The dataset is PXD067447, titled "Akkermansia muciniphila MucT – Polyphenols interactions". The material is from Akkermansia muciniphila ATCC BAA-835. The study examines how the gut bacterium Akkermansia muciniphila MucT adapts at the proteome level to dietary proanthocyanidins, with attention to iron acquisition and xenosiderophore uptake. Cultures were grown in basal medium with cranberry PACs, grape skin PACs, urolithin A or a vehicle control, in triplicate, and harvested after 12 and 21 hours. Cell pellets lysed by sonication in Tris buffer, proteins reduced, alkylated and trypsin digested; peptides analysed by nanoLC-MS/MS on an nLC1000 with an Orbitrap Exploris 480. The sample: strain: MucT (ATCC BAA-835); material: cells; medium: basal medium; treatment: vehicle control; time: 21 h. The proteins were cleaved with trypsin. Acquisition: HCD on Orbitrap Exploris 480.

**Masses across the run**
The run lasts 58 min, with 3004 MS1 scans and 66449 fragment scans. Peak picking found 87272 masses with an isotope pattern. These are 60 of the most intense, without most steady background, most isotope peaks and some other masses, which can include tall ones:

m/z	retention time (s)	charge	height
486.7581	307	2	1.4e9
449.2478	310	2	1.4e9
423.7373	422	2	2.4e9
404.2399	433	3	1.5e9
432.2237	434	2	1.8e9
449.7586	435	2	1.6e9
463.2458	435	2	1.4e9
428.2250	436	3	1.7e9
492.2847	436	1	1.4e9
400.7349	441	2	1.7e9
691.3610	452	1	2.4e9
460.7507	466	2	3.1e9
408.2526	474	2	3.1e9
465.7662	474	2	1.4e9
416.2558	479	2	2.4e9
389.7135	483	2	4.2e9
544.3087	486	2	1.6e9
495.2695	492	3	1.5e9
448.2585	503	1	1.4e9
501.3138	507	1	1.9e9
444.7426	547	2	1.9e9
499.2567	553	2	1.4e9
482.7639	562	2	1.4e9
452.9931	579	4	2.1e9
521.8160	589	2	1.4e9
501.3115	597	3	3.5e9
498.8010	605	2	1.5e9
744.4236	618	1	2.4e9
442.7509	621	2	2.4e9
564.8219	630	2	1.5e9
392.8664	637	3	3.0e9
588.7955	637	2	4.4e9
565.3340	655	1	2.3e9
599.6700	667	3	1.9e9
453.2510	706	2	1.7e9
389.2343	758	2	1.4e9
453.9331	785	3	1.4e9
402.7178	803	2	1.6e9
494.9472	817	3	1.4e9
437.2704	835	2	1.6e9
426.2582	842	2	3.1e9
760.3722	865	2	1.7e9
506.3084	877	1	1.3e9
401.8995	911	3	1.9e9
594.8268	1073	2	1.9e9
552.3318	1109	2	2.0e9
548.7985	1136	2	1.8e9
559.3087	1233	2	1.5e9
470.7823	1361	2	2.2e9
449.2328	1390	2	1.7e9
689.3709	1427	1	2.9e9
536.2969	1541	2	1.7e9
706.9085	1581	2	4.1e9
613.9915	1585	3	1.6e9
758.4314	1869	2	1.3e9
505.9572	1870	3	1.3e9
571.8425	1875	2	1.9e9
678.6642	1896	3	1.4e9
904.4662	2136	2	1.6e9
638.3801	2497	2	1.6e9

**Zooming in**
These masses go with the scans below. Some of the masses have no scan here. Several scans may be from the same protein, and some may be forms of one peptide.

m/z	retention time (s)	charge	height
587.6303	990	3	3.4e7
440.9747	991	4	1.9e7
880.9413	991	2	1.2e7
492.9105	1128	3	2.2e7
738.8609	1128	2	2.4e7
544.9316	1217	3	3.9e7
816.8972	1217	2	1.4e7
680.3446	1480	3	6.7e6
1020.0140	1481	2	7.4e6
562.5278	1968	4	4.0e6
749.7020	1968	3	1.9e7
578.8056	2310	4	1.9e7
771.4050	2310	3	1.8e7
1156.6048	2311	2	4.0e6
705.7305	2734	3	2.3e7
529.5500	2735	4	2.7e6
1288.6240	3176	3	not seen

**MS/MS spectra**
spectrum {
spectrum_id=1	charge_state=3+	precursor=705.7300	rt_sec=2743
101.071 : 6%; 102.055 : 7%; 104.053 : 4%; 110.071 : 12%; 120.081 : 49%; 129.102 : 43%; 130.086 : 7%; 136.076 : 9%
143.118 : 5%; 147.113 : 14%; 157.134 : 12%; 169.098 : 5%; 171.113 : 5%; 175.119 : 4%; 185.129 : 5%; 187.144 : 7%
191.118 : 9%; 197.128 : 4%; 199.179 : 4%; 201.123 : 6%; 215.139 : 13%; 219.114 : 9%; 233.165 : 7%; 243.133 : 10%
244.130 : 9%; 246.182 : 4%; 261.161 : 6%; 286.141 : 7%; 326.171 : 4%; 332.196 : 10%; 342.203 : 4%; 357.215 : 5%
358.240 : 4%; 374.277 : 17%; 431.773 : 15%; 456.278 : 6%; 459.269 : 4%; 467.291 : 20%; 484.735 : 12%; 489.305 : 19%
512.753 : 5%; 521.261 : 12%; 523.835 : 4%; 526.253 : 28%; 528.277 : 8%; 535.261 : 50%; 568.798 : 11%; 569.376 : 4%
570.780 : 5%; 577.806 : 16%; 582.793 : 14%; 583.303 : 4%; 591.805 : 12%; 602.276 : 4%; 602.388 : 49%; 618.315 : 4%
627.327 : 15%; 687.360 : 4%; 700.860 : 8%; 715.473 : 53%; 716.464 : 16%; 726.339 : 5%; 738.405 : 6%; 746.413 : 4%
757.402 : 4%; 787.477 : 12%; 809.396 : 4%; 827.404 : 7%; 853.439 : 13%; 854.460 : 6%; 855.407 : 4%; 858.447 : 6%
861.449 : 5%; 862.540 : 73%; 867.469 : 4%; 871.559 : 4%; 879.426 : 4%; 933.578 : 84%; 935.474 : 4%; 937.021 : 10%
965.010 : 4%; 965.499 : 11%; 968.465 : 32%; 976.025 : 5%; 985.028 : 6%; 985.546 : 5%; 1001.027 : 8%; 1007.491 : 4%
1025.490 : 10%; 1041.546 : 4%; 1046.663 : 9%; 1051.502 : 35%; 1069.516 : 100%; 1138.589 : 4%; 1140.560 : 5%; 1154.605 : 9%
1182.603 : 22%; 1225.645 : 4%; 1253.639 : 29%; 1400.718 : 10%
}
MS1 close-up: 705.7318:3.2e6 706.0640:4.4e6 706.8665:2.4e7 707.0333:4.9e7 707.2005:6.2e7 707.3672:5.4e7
Peak labels:
- imm(E), 102.055
- imm(F), 120.081
- y1-H2O, 129.102
- y1-NH3, 130.086
- y1, 147.113
- internal IA-CO, 157.134
- internal IA, 185.129
- internal AF-CO, 191.118
- a2, 215.139
- internal AF, 219.114
- internal FL-CO, 233.165
- b2, 243.133
- internal DK, 244.130
- y2, 246.182
- internal FL, 261.161
- internal PID, 326.171
- internal IAF, 332.196
- internal LID, 342.203
- internal IDK, 357.215
- y6++, 358.240
- y3, 374.277
- y7++, 431.773
- y8++, 467.291
- b8++, 484.735
- y4, 489.305
- y9++, 523.835
- b9-H2O++, 526.253
- b4, 528.277
- b9++, 535.261
- b10-H2O++, 582.793
- b10++, 591.805
- y5, 602.388
- b11-H2O++, 618.315
- b11++, 627.327
- b12++, 700.860
- y6, 715.473
- b6, 738.405
- b13++, 757.402
- b7, 853.439
- y7, 862.540
- y8, 933.578
- y16++, 937.021
- b8, 968.465
- b17-H2O++, 976.025
- b17++, 985.028
- y9, 1046.663
- b9-H2O, 1051.502
- b9, 1069.516
- a10, 1154.605
- b10, 1182.603
- a11, 1225.645
- b11, 1253.639
- b12, 1400.718
Best candidate: LEERPIDDTIAFLIDKVK 99%
From: Protein translocase subunit SecA (secA, B2UPV6)

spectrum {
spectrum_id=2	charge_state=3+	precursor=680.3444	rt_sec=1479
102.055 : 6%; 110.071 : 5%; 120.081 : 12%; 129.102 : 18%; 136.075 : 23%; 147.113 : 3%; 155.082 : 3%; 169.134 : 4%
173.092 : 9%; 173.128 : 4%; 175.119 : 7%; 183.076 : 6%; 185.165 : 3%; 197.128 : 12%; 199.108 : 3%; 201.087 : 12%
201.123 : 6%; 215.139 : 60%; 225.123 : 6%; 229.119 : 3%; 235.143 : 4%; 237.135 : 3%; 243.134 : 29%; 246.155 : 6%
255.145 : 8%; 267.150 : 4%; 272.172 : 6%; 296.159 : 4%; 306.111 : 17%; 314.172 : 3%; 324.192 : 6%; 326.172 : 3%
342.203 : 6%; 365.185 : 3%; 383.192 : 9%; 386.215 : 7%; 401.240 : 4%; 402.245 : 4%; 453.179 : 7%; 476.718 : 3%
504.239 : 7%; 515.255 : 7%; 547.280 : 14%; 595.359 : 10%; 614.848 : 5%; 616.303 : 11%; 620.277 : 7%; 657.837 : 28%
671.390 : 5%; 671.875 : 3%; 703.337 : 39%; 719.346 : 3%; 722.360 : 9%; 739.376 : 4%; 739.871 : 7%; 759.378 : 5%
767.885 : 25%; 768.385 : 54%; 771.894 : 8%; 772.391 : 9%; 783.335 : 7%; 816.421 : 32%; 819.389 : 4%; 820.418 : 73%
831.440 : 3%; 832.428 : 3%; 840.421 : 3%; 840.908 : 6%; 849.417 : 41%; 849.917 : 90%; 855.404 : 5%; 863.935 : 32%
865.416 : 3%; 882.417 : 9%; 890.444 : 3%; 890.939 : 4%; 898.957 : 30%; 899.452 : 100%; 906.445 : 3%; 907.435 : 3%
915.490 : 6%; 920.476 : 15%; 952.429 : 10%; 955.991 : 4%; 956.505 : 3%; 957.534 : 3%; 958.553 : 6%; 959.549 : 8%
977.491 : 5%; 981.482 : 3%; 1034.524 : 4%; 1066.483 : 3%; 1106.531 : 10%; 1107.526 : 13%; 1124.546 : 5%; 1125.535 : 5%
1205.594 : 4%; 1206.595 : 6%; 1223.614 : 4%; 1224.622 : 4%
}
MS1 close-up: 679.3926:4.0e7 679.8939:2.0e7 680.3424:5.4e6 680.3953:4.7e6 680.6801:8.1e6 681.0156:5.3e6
Peak labels:
- a1, 102.055
- imm(Y), 136.075
- y1, 175.119
- a2, 215.139
- b2-H2O, 225.123
- b2, 243.134
- y2-NH3, 255.145
- y2, 272.172
- b3-H2O, 324.192
- b3, 342.203
- y3, 386.215
- internal VLST, 401.240
- y4, 515.255
- y5, 616.303
- y11++, 657.837
- y6, 703.337
- y12++, 739.376
- y12++ 13C, 739.871
- y13-NH3++, 759.378
- y13++, 767.885
- y7, 816.421
- y14-NH3++, 840.908
- y14++, 849.417
- y15-NH3++, 890.444
- y15-NH3++ 13C, 890.939
- y15++, 898.957
- y8, 915.490
- b8-H2O, 977.491
- b9-H2O, 1106.531
- b9-H2O 13C, 1107.526
- b9, 1124.546
- b10-H2O, 1205.594
- b10-H2O 13C, 1206.595
- b10, 1223.614
- b10 13C, 1224.622
Best candidate: EIVYGYRNEVLSTENPR 99%
From: Protein translocase subunit SecA (secA, B2UPV6)

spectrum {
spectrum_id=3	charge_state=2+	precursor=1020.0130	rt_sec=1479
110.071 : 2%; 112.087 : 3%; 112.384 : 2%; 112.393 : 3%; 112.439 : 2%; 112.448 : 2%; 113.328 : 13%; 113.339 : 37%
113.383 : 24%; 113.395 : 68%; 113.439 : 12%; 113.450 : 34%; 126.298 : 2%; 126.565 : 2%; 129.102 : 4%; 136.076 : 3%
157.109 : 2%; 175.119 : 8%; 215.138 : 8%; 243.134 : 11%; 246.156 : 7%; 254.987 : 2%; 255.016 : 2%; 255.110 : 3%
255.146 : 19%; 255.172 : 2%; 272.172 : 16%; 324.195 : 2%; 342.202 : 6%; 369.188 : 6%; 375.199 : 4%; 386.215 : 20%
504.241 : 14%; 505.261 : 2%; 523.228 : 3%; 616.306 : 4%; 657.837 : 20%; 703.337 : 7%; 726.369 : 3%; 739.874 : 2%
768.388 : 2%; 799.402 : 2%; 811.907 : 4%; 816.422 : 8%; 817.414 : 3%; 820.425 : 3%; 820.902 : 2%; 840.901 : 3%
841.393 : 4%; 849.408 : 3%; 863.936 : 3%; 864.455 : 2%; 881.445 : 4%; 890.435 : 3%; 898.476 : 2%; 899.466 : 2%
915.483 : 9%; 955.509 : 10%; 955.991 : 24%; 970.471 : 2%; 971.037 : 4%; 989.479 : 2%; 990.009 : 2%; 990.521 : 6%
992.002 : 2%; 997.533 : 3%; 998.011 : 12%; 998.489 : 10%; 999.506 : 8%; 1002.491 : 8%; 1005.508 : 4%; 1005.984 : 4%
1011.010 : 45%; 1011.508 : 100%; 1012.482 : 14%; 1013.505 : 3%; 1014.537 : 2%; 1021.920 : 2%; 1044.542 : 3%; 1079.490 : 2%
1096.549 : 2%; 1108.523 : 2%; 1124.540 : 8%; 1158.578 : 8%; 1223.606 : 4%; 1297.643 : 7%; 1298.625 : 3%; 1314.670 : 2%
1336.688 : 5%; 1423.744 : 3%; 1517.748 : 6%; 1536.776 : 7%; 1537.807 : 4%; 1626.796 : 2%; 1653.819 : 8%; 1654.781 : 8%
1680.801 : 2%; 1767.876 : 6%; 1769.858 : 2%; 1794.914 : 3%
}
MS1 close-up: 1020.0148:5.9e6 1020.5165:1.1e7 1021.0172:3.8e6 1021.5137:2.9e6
The same neutral mass as scan 2, in a different charge state and at about the same time. Shared peaks include that scan's y2, y3, y5, y6, y7, y8, y11++ and y14++.
Peak labels:
- imm(R-NH3), 112.087
- imm(Y), 136.076
- y1-H2O, 157.109
- y1, 175.119
- a2, 215.138
- b2, 243.134
- y2-NH3, 255.146
- y2, 272.172
- b3-H2O, 324.195
- b3, 342.202
- y3-NH3, 369.188
- y3, 386.215
- b4, 505.261
- y5, 616.306
- y11++, 657.837
- y6, 703.337
- y7-NH3, 799.402
- y7, 816.422
- y14-NH3++, 840.901
- y14++, 849.408
- b7, 881.445
- y15-NH3++, 890.435
- y8-NH3, 898.476
- y8, 915.483
- y16++, 955.509
- precursor-H2O++, 1011.010
- precursor-NH3++, 1011.508
- y9, 1044.542
- a9, 1096.549
- b9, 1124.540
- y10, 1158.578
- b10, 1223.606
- y11-NH3, 1297.643
- y11, 1314.670
- b11, 1336.688
- b12, 1423.744
- y13-NH3, 1517.748
- b14, 1653.819
- y14-NH3, 1680.801
- b15, 1767.876
Best candidate: EIVYGYRNEVLSTENPR 99%
From: Protein translocase subunit SecA (secA, B2UPV6)

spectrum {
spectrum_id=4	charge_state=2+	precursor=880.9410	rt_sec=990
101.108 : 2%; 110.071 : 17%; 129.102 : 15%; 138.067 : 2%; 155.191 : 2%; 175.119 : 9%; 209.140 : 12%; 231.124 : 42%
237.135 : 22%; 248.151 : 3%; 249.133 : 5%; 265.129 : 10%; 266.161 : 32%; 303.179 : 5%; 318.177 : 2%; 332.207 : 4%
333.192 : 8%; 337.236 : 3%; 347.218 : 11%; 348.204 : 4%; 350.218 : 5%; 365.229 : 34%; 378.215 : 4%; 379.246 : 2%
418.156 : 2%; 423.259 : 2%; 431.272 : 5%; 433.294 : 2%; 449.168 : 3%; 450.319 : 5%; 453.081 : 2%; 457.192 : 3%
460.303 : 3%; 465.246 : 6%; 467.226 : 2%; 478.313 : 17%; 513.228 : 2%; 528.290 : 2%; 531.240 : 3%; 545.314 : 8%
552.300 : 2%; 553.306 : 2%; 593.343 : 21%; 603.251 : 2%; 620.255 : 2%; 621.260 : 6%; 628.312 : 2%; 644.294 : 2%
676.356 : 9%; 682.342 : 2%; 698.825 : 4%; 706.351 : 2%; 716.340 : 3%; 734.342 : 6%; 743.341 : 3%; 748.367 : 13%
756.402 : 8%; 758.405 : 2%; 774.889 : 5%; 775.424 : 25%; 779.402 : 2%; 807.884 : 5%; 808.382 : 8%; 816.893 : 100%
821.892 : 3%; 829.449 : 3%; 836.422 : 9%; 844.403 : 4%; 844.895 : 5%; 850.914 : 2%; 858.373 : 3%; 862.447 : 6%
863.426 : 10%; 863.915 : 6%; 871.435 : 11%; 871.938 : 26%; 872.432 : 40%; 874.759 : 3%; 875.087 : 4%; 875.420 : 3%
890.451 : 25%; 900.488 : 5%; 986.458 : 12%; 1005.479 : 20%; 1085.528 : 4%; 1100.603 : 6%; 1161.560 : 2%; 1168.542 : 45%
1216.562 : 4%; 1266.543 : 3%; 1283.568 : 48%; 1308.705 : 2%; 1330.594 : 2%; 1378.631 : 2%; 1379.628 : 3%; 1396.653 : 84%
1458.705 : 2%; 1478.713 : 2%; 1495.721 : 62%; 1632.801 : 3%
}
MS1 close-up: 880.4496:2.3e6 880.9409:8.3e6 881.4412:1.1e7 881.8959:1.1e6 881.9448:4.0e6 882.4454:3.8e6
Peak labels:
- a1, 101.108
- imm(H), 110.071
- y1, 175.119
- internal HV-CO, 209.140
- internal HV, 237.135
- b2-H2O, 248.151
- b2-NH3, 249.133
- b2, 266.161
- y2, 303.179
- a3, 337.236
- b3-H2O, 347.218
- b3-NH3, 348.204
- internal HVL, 350.218
- b3, 365.229
- y3, 431.272
- a4, 450.319
- b4-H2O, 460.303
- internal HVLD, 465.246
- b4, 478.313
- y4-NH3, 528.290
- y4, 545.314
- b5, 593.343
- y5, 676.356
- y11++, 698.825
- y12++, 748.367
- b6, 756.402
- y6-NH3, 758.405
- y6, 775.424
- y13-H2O++, 807.884
- y13-NH3++, 808.382
- y13++, 816.893
- b7, 871.435
- precursor-H2O++, 871.938
- precursor-NH3++, 872.432
- y7, 890.451
- b8, 986.458
- y8, 1005.479
- b9, 1085.528
- y9, 1168.542
- b10, 1216.562
- y10-NH3, 1266.543
- y10, 1283.568
- y11-H2O, 1378.631
- y11-NH3, 1379.628
- y11, 1396.653
- b12, 1458.705
- y12, 1495.721
Best candidate: KHVLDYDDVMNKQR 99%
From: Protein translocase subunit SecA (secA, B2UPV6)

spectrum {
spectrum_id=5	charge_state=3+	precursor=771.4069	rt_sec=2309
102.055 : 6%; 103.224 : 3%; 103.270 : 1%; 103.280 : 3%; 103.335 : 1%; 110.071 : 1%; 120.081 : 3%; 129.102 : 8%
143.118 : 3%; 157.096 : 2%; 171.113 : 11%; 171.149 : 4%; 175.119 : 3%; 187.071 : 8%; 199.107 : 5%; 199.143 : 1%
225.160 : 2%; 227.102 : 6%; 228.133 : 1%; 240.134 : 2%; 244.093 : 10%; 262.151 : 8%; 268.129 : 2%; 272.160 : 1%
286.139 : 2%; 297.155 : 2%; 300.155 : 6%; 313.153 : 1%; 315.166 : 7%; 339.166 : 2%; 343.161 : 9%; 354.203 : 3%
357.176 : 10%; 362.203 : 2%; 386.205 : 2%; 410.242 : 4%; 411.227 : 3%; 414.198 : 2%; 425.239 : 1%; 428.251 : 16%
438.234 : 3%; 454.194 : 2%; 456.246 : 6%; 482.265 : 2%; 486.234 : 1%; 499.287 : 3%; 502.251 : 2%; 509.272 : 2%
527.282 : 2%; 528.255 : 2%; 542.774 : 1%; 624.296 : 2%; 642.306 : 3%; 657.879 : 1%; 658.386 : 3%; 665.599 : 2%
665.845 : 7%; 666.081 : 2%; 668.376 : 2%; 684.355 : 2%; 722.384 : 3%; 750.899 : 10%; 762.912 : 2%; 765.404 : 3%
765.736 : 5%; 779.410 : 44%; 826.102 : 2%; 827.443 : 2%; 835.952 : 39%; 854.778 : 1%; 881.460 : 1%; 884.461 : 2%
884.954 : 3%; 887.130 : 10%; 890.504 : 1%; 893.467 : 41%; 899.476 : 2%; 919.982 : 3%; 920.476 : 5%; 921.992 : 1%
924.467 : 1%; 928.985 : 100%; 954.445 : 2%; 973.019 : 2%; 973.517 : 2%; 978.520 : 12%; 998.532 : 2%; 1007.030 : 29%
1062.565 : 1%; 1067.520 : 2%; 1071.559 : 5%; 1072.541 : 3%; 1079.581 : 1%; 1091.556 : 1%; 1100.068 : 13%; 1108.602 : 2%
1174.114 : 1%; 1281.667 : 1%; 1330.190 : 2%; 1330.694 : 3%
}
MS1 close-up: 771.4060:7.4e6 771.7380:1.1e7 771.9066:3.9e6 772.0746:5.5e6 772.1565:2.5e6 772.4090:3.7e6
Peak labels:
- imm(E), 102.055
- imm(H), 110.071
- imm(F), 120.081
- internal GV-CO, 129.102
- a2, 143.118
- internal GV, 157.096
- b2, 171.113
- y1, 175.119
- internal GE, 187.071
- internal GVA, 228.133
- internal GEG, 244.093
- y2, 262.151
- internal EGV-H2O, 268.129
- a3, 272.160
- internal EGV, 286.139
- b3, 300.155
- b4-H2O, 339.166
- internal GEGV, 343.161
- b4, 357.176
- a5, 428.251
- b5-H2O, 438.234
- b5, 456.246
- y8++, 486.234
- a6, 499.287
- b6-H2O, 509.272
- b6, 527.282
- y4, 528.255
- y9++, 542.774
- b7-H2O, 624.296
- b7, 642.306
- y11++, 665.845
- y5, 684.355
- y12++, 722.384
- y13++, 750.899
- precursor-H2O+++, 765.404
- precursor-NH3+++, 765.736
- y14++, 779.410
- y15-NH3++, 827.443
- y15++, 835.952
- b18-NH3++, 884.461
- y16-NH3++, 884.954
- y16++, 893.467
- y17-H2O++, 919.982
- y17-NH3++, 920.476
- y17++, 928.985
- y8-NH3, 954.445
- y18++, 978.520
- y19++, 1007.030
- y9-NH3, 1067.520
- y20++, 1071.559
- y21-NH3++, 1091.556
- y21++, 1100.068
- y11, 1330.694
Best candidate: LGEGVADLGGLFVLGTERHESR 99%
From: Protein translocase subunit SecA (secA, B2UPV6)

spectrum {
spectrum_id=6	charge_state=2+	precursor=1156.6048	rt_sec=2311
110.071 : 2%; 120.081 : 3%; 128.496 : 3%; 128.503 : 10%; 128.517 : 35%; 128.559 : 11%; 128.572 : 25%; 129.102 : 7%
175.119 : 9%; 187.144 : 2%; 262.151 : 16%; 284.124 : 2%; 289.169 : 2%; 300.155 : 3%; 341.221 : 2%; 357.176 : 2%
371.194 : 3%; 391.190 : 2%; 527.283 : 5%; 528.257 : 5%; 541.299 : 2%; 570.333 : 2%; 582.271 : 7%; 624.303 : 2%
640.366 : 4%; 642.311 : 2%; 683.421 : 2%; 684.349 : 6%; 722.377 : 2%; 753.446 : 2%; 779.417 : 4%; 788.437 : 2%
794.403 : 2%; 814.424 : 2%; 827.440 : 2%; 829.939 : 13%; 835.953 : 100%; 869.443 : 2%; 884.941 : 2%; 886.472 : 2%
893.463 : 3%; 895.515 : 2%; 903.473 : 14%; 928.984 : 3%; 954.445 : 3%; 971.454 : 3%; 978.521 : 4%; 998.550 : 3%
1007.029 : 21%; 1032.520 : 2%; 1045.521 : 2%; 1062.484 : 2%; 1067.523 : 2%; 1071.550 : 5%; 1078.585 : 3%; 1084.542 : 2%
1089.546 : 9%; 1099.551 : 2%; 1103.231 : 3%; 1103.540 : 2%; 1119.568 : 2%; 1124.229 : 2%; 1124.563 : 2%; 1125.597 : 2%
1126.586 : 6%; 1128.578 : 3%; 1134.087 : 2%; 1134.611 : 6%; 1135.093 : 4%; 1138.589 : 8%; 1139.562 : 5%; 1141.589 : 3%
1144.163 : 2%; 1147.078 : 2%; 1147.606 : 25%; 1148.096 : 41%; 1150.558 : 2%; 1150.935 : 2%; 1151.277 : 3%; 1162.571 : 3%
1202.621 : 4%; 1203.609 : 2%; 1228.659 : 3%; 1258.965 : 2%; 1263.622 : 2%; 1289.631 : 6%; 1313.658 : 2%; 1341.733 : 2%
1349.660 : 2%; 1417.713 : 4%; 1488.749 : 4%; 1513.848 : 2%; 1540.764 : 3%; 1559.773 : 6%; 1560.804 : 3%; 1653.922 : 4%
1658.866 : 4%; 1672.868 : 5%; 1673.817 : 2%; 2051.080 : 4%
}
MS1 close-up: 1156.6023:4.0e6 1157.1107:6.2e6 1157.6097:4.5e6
Same neutral mass as scan 5, in a different charge state and at about the same time. The peaks in common include scan 5's y12++, y14++, y15++, y16++, y17++, y18++, y19++ and y20++.
Peak labels:
- imm(H), 110.071
- imm(F), 120.081
- y1, 175.119
- y2, 262.151
- b3, 300.155
- internal LGGL, 341.221
- b4, 357.176
- y3, 391.190
- b6, 527.283
- y4, 528.257
- b7-H2O, 624.303
- b7, 642.311
- y5, 684.349
- y12++, 722.377
- y14++, 779.417
- b9-H2O, 794.403
- y15-NH3++, 827.440
- y15++, 835.953
- b10, 869.443
- y16-NH3++, 884.941
- y16++, 893.463
- y17++, 928.984
- y8-NH3, 954.445
- y8, 971.454
- y18++, 978.521
- y19++, 1007.029
- y9-NH3, 1067.523
- y20++, 1071.550
- y9, 1084.542
- precursor-H2O++, 1147.606
- precursor-NH3++, 1148.096
- b13, 1228.659
- y11-NH3, 1313.658
- b14, 1341.733
- y14-NH3, 1540.764
- b20, 2051.080
Best candidate: LGEGVADLGGLFVLGTERHESR 99%
From: Protein translocase subunit SecA (secA, B2UPV6)
Probably co-isolated: IGEAVGIIAAQSIGEPGTQLTMR, charge 2, m/z 1156.61; its peaks: b4 371.194, b7 640.366, b8 753.446, y8 903.473, y9 1032.520, y11 1202.621, y13 1417.713, y14 1488.749, y16 1672.868

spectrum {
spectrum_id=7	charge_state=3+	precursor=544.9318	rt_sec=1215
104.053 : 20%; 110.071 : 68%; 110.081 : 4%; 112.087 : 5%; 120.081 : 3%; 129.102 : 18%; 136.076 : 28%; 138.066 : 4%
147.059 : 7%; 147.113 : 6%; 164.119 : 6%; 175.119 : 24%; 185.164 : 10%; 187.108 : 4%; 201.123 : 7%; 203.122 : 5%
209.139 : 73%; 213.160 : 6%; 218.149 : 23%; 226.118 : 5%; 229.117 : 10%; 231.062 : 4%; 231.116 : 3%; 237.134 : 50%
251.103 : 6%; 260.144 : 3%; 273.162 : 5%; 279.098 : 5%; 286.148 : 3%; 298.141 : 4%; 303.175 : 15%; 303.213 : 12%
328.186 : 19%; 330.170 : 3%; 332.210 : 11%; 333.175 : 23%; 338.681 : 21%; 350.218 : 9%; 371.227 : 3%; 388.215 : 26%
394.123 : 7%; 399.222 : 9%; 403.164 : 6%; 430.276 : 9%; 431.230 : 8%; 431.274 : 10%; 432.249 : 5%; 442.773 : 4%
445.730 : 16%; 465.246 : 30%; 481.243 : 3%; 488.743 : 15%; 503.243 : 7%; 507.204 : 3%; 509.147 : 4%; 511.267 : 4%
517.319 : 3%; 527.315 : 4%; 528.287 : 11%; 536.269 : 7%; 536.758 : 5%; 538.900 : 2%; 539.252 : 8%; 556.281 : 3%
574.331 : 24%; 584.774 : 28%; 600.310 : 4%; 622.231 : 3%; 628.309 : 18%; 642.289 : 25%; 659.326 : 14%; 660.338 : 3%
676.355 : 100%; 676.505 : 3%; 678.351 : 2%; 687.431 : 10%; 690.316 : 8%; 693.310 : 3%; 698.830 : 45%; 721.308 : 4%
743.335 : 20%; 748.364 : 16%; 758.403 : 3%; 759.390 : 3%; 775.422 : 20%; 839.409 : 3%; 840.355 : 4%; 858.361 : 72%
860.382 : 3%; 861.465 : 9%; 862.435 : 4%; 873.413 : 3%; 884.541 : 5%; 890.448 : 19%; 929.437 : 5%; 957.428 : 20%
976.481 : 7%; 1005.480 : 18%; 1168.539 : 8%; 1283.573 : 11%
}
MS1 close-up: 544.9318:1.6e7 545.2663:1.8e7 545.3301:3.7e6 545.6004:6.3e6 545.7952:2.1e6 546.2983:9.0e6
Relative to scan 4, the neutral mass is about 128.09 Da lighter. Recurring here: scan 4's y5, y6, y7, y8, y9, y10, y11++ and y12++. Shifted by that mass: scan 4's b3 to 237.134 (b2 here), b4 to 350.218 (b3 here), b5 to 465.246 (b4 here), b6 to 628.309 (b5 here), b7 to 743.335 (b6 here).
Peak labels:
- imm(M), 104.053
- imm(H), 110.071
- imm(R-NH3), 112.087
- imm(Y), 136.076
- y1, 175.119
- internal VL-CO, 185.164
- internal LD-CO, 201.123
- internal VM-CO, 203.122
- a2, 209.139
- internal VL, 213.160
- internal LD, 229.117
- internal DD, 231.062
- internal VM, 231.116
- b2, 237.134
- internal DY-CO, 251.103
- y4++, 273.162
- internal DY, 279.098
- y2-NH3, 286.148
- y2, 303.175
- internal VLD, 328.186
- y5-NH3++, 330.170
- b3-H2O, 332.210
- y5++, 338.681
- b3, 350.218
- y6++, 388.215
- internal DYD, 394.123
- y3, 431.274
- y7++, 445.730
- b4, 465.246
- y8++, 503.243
- y4-NH3, 528.287
- precursor-NH3+++, 539.252
- y9++, 584.774
- a5, 600.310
- b5, 628.309
- y10++, 642.289
- y5-NH3, 659.326
- y5, 676.355
- y11-NH3++, 690.316
- y11++, 698.830
- b6, 743.335
- y12++, 748.364
- y6-NH3, 758.403
- y6, 775.422
- b7-H2O, 840.355
- b7, 858.361
- y7, 890.448
- a8, 929.437
- b8, 957.428
- y8, 1005.480
- y9, 1168.539
- y10, 1283.573
Best candidate: HVLDYDDVMNKQR 99%
From: Protein translocase subunit SecA (secA, B2UPV6)

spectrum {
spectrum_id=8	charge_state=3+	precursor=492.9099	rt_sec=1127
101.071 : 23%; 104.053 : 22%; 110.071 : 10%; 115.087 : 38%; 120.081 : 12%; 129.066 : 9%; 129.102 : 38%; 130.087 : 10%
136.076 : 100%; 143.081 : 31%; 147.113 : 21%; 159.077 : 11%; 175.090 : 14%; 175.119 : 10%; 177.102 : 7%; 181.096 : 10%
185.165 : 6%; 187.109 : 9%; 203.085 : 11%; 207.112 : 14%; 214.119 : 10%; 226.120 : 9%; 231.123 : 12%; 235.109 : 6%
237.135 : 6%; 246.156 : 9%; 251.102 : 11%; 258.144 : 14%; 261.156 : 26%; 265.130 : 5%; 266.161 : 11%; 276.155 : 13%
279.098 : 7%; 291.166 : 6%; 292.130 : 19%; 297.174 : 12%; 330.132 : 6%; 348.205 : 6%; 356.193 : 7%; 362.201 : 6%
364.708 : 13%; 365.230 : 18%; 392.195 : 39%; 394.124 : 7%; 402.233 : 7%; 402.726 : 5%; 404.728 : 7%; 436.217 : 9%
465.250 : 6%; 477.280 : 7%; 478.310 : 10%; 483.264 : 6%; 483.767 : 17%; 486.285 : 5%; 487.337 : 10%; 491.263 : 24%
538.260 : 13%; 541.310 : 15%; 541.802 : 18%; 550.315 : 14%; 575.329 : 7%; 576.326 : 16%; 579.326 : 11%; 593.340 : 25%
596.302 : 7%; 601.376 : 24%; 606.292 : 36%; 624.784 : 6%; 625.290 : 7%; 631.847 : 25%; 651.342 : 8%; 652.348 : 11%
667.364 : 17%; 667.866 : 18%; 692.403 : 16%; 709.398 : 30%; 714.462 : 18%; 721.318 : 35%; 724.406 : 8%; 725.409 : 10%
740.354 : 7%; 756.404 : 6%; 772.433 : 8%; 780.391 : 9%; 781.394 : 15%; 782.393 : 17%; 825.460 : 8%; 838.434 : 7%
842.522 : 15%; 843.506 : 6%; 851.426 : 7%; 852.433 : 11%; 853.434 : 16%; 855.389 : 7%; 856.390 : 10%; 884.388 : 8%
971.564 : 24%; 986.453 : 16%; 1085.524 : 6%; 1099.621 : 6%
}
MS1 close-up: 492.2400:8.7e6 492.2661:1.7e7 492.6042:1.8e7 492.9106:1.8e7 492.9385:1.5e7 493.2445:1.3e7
Relative to scan 4, this peptide measures about 284.16 Da lighter. Shared peaks include that scan's b2, b3, b4, b5, b6, b8 and b9. Moved by the same mass: scan 4's y3 to 147.113 (y1 here), y4 to 261.156 (y2 here), y5 to 392.195 (y3 here), y6 to 491.263 (y4 here), y7 to 606.292 (y5 here).
Peak labels:
- imm(M), 104.053
- imm(H), 110.071
- y1-H2O, 129.102
- y1-NH3, 130.087
- imm(Y), 136.076
- y1, 147.113
- y2, 261.156
- b2, 266.161
- b5++, 297.174
- internal DDV, 330.132
- b3-NH3, 348.205
- b3, 365.230
- y3, 392.195
- internal DYD, 394.124
- b7++, 436.217
- b4, 478.310
- y4, 491.263
- b5-H2O, 575.329
- b5, 593.340
- y5, 606.292
- y6, 721.318
- b6, 756.404
- y7, 884.388
- b8, 986.453
- b9, 1085.524
Best candidate: KHVLDYDDVMNK 99%
From: Protein translocase subunit SecA (secA, B2UPV6)
Probably co-isolated: AAAYQEQINAIRK, charge 3, m/z 492.60; its peaks: b2 143.081, b3 214.119, y4 487.337, y5 601.376, y6 714.462, y7 842.522, y8 971.564, y9 1099.621

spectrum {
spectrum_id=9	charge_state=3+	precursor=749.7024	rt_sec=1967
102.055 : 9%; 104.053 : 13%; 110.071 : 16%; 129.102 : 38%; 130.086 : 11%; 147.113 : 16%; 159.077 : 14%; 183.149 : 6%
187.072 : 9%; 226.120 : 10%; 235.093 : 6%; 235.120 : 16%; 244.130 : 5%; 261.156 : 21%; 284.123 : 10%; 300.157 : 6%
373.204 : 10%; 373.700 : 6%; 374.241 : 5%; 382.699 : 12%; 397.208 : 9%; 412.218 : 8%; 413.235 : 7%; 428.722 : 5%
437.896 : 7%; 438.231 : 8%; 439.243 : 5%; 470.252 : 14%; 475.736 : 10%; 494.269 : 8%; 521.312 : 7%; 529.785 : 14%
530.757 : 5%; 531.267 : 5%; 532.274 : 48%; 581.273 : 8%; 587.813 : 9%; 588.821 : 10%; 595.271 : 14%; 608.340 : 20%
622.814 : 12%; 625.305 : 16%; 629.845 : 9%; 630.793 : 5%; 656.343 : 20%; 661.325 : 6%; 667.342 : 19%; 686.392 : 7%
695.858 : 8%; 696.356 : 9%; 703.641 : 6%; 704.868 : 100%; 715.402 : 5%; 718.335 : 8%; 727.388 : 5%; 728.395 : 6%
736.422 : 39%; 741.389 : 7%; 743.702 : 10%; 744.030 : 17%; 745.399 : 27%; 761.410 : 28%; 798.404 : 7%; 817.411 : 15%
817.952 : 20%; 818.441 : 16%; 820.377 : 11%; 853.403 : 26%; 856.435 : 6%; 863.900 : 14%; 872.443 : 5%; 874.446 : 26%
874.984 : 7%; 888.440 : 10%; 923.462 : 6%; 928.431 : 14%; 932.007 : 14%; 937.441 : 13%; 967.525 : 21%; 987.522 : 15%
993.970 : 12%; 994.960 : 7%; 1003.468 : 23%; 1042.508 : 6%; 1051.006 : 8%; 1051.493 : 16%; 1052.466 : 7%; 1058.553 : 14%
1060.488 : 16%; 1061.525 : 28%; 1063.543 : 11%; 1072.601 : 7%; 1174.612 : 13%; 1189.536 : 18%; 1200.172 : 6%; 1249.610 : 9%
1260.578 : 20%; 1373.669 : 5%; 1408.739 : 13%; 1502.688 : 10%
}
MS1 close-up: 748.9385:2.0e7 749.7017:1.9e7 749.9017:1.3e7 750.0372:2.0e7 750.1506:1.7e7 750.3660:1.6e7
Peak labels:
- imm(E), 102.055
- imm(M), 104.053
- imm(H), 110.071
- y1-H2O, 129.102
- y1-NH3, 130.086
- y1, 147.113
- a2, 235.093
- y2-NH3, 244.130
- y2, 261.156
- y6++, 373.204
- y3, 374.241
- y7-H2O++, 428.722
- y8++, 494.269
- y4, 521.312
- y9++, 529.785
- b10++, 530.757
- b11++, 595.271
- y5, 608.340
- y11++, 622.814
- b12++, 630.793
- b5, 661.325
- b6, 718.335
- y6-H2O, 727.388
- precursor-H2O+++, 743.702
- precursor-NH3+++, 744.030
- y6, 745.399
- b7, 817.411
- b15++, 820.377
- y7-H2O, 856.435
- b16++, 863.900
- y7, 874.446
- b8, 888.440
- b17-H2O++, 928.431
- b17++, 937.441
- y8, 987.522
- b18++, 993.970
- b9, 1003.468
- b19++, 1051.006
- y9, 1058.553
- b10, 1060.488
- b11, 1189.536
- b12, 1260.578
- b13, 1373.669
- b14, 1502.688
Best candidate: MMERLGVADGEALEHSFLNK 99%
From: Protein translocase subunit SecA (secA, B2UPV6)

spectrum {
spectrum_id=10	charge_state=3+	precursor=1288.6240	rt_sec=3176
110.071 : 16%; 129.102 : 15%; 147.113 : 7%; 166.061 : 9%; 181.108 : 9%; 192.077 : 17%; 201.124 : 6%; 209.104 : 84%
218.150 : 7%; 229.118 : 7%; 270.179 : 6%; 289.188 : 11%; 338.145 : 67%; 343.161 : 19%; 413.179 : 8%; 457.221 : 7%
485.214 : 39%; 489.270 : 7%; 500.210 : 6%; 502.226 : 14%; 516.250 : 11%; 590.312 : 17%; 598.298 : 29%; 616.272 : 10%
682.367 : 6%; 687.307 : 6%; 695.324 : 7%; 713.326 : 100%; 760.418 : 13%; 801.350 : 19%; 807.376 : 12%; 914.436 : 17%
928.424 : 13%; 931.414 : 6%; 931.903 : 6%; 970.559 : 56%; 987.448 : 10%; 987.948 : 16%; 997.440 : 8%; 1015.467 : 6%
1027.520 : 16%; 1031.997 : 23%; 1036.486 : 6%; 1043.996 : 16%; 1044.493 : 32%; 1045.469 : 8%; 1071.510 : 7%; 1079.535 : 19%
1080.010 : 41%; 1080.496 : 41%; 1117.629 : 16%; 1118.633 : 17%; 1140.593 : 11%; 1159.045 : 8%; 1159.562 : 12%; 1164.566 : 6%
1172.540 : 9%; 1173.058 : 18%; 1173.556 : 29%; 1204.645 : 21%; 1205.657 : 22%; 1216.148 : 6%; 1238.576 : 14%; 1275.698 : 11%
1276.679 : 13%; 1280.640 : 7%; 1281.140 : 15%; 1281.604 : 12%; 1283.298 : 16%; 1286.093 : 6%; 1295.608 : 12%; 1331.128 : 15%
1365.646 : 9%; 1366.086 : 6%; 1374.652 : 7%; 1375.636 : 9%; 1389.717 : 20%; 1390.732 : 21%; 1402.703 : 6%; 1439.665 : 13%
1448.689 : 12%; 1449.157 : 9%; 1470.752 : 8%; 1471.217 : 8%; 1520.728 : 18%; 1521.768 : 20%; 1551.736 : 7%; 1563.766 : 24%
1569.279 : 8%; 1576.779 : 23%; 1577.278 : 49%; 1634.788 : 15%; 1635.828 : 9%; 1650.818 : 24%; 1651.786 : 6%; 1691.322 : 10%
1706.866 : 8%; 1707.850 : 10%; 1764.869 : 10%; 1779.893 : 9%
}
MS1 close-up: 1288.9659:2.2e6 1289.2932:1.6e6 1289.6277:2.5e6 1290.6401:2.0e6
Peak labels:
- imm(H), 110.071
- y1-H2O, 129.102
- y1, 147.113
- a2, 181.108
- y2-NH3, 201.124
- b2, 209.104
- y2, 218.150
- y3, 289.188
- b3, 338.145
- internal AEAA, 343.161
- a4, 457.221
- b4, 485.214
- y5, 489.270
- y6, 590.312
- b5, 598.298
- b6-H2O, 695.324
- b6, 713.326
- y8, 760.418
- y10, 970.559
- b18++, 987.448
- b18++ 13C, 987.948
- b19++, 1043.996
- b19++ 13C, 1044.493
- y11, 1117.629
- y11 13C, 1118.633
- y22-NH3++, 1164.566
- b21++, 1172.540
- y12, 1204.645
- y12 13C, 1205.657
- y13, 1275.698
- b23-H2O++, 1286.093
- y14, 1389.717
- y14 13C, 1390.732
- y16, 1706.866
Best candidate: AHEFLDPDAEGVTHPDELLAWMNASFPLGLTAEAAK 99%
From: Protein translocase subunit SecA (secA, B2UPV6)

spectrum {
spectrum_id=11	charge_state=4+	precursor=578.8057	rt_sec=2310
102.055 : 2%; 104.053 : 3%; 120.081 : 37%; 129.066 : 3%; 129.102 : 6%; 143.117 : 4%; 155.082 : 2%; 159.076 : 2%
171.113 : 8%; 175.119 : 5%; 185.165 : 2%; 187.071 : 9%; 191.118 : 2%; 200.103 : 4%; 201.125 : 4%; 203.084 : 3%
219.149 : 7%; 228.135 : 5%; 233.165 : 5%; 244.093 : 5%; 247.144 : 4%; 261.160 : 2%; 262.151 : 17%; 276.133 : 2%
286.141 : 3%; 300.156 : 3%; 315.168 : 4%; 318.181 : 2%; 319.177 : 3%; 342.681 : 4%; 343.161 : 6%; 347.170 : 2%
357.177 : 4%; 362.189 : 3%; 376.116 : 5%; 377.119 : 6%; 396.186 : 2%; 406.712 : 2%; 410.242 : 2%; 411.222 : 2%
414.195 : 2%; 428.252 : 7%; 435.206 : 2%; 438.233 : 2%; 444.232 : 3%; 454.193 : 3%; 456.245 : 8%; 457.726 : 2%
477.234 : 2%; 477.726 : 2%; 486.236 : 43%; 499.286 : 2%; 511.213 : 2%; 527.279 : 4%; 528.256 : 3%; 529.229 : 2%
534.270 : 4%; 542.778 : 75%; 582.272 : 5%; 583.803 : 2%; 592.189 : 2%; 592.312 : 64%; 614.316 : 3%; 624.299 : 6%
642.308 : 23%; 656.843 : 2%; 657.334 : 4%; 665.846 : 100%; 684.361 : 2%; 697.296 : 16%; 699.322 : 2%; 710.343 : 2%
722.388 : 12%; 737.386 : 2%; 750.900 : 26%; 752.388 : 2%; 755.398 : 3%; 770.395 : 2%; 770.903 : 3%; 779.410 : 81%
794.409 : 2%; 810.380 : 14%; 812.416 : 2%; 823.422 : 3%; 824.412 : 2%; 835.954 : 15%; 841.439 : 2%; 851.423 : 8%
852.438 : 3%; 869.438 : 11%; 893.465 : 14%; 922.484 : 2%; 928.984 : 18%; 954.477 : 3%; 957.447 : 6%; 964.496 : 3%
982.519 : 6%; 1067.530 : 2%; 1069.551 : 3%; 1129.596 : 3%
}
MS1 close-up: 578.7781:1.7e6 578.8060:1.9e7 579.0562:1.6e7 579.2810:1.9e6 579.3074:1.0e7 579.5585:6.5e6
The same neutral mass as scan 6, in a different charge state and at about the same time. Shared peaks include that scan's y2, y4, y5, y12++, y14++, y15++, y16++ and y17++.
Peak labels:
- imm(E), 102.055
- imm(F), 120.081
- a2, 143.117
- internal GT, 159.076
- b2, 171.113
- y1, 175.119
- internal GE, 187.071
- internal FV-CO, 219.149
- internal GVA, 228.135
- internal LF-CO, 233.165
- internal GEG, 244.093
- internal FV, 247.144
- internal LF, 261.160
- y2, 262.151
- internal EGV, 286.141
- b3, 300.156
- internal GLF, 318.181
- y5++, 342.681
- internal GEGV, 343.161
- b4, 357.177
- y9+++, 362.189
- a5, 428.252
- b5-H2O, 438.233
- y11+++, 444.232
- b5, 456.245
- y7++, 457.726
- y8-H2O++, 477.234
- y8-NH3++, 477.726
- y8++, 486.236
- a6, 499.286
- b6, 527.279
- y4, 528.256
- y9-NH3++, 534.270
- y9++, 542.778
- y10-NH3++, 583.803
- y10++, 592.312
- a7, 614.316
- b7-H2O, 624.299
- b7, 642.308
- y11-H2O++, 656.843
- y11-NH3++, 657.334
- y11++, 665.846
- y5, 684.361
- y12++, 722.388
- b8-H2O, 737.386
- y13++, 750.900
- b8, 755.398
- y14-NH3++, 770.903
- y14++, 779.410
- b9-H2O, 794.409
- b9, 812.416
- y15++, 835.954
- a10, 841.439
- b10-H2O, 851.423
- b10, 869.438
- y16++, 893.465
- y17++, 928.984
- b11, 982.519
- y9-NH3, 1067.530
- b21++, 1069.551
- b12, 1129.596
Best candidate: LGEGVADLGGLFVLGTERHESR 99%
From: Protein translocase subunit SecA (secA, B2UPV6)

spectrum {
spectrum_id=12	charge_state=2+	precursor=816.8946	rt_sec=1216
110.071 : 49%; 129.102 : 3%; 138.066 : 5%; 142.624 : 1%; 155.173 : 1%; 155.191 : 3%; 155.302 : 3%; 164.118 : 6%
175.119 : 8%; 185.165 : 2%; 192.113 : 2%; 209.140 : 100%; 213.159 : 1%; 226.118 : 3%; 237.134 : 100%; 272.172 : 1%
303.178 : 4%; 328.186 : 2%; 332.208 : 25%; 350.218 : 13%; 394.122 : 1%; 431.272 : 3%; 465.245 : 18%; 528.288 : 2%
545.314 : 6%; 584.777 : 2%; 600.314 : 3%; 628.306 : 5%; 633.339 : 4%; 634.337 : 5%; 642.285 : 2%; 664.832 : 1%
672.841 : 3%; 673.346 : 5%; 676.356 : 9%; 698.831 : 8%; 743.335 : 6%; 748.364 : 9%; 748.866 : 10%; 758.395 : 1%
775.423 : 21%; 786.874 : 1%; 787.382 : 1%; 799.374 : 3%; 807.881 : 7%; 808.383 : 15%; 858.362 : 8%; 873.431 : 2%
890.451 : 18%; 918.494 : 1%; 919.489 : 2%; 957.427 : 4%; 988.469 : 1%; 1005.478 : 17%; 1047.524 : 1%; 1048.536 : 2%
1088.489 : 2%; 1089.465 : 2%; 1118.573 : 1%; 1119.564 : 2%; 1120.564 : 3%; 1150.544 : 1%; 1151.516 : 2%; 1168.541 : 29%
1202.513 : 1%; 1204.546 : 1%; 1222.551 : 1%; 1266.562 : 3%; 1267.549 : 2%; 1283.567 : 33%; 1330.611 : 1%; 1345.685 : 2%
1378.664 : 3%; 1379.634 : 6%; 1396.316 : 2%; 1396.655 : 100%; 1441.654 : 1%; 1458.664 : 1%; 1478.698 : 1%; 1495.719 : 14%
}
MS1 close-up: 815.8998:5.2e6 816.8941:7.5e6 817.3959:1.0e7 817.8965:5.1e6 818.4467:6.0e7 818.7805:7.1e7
The same neutral mass as scan 7, at another charge and at about the same time. Recurring here: that scan's y7, y8, y9, y9++, y10, y10++, y11++ and y12++.
Peak labels:
- imm(H), 110.071
- y1, 175.119
- internal VL-CO, 185.165
- a2, 209.140
- internal VL, 213.159
- b2, 237.134
- y2, 303.178
- internal VLD, 328.186
- b3-H2O, 332.208
- b3, 350.218
- internal DYD, 394.122
- y3, 431.272
- b4, 465.245
- y4-NH3, 528.288
- y4, 545.314
- y9++, 584.777
- a5, 600.314
- b5, 628.306
- y10++, 642.285
- y5, 676.356
- y11++, 698.831
- b6, 743.335
- y12++, 748.364
- y12++ 13C, 748.866
- y6-NH3, 758.395
- y6, 775.423
- precursor-H2O++, 807.881
- precursor-NH3++, 808.383
- b7, 858.362
- y7-NH3, 873.431
- y7, 890.451
- b8, 957.427
- y8, 1005.478
- y9-NH3, 1151.516
- y9, 1168.541
- b10, 1202.513
- y10, 1283.567
- b11, 1330.611
- y11-NH3, 1379.634
- y11, 1396.655
- b12, 1458.664
- y12-NH3, 1478.698
- y12, 1495.719
Best candidate: HVLDYDDVMNKQR 99%
From: Protein translocase subunit SecA (secA, B2UPV6)

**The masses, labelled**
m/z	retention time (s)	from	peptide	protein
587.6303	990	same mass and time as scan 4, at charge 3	KHVLDYDDVMNKQR	secA
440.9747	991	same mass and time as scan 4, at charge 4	KHVLDYDDVMNKQR	secA
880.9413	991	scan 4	KHVLDYDDVMNKQR	secA
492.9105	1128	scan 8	KHVLDYDDVMNK	secA
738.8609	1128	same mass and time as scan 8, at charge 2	KHVLDYDDVMNK	secA
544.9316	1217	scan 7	HVLDYDDVMNKQR	secA
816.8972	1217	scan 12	HVLDYDDVMNKQR	secA
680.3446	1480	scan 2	EIVYGYRNEVLSTENPR	secA
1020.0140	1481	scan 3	EIVYGYRNEVLSTENPR	secA
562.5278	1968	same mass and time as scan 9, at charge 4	MMERLGVADGEALEHSFLNK	secA
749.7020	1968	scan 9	MMERLGVADGEALEHSFLNK	secA
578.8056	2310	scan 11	LGEGVADLGGLFVLGTERHESR	secA
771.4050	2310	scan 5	LGEGVADLGGLFVLGTERHESR	secA
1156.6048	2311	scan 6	LGEGVADLGGLFVLGTERHESR	secA
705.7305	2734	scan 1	LEERPIDDTIAFLIDKVK	secA
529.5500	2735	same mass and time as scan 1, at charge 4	LEERPIDDTIAFLIDKVK	secA
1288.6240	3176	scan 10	AHEFLDPDAEGVTHPDELLAWMNASFPLGLTAEAAK	secA

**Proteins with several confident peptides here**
- Scans 1, 2, 3, 4, 5, 6, 7, 8, 9, 10, 11 and 12: 8 peptides of Protein translocase subunit SecA (secA, B2UPV6). These scans cover residues 688-709, 751-770, 788-818 and 833-886 of its 1117 residues.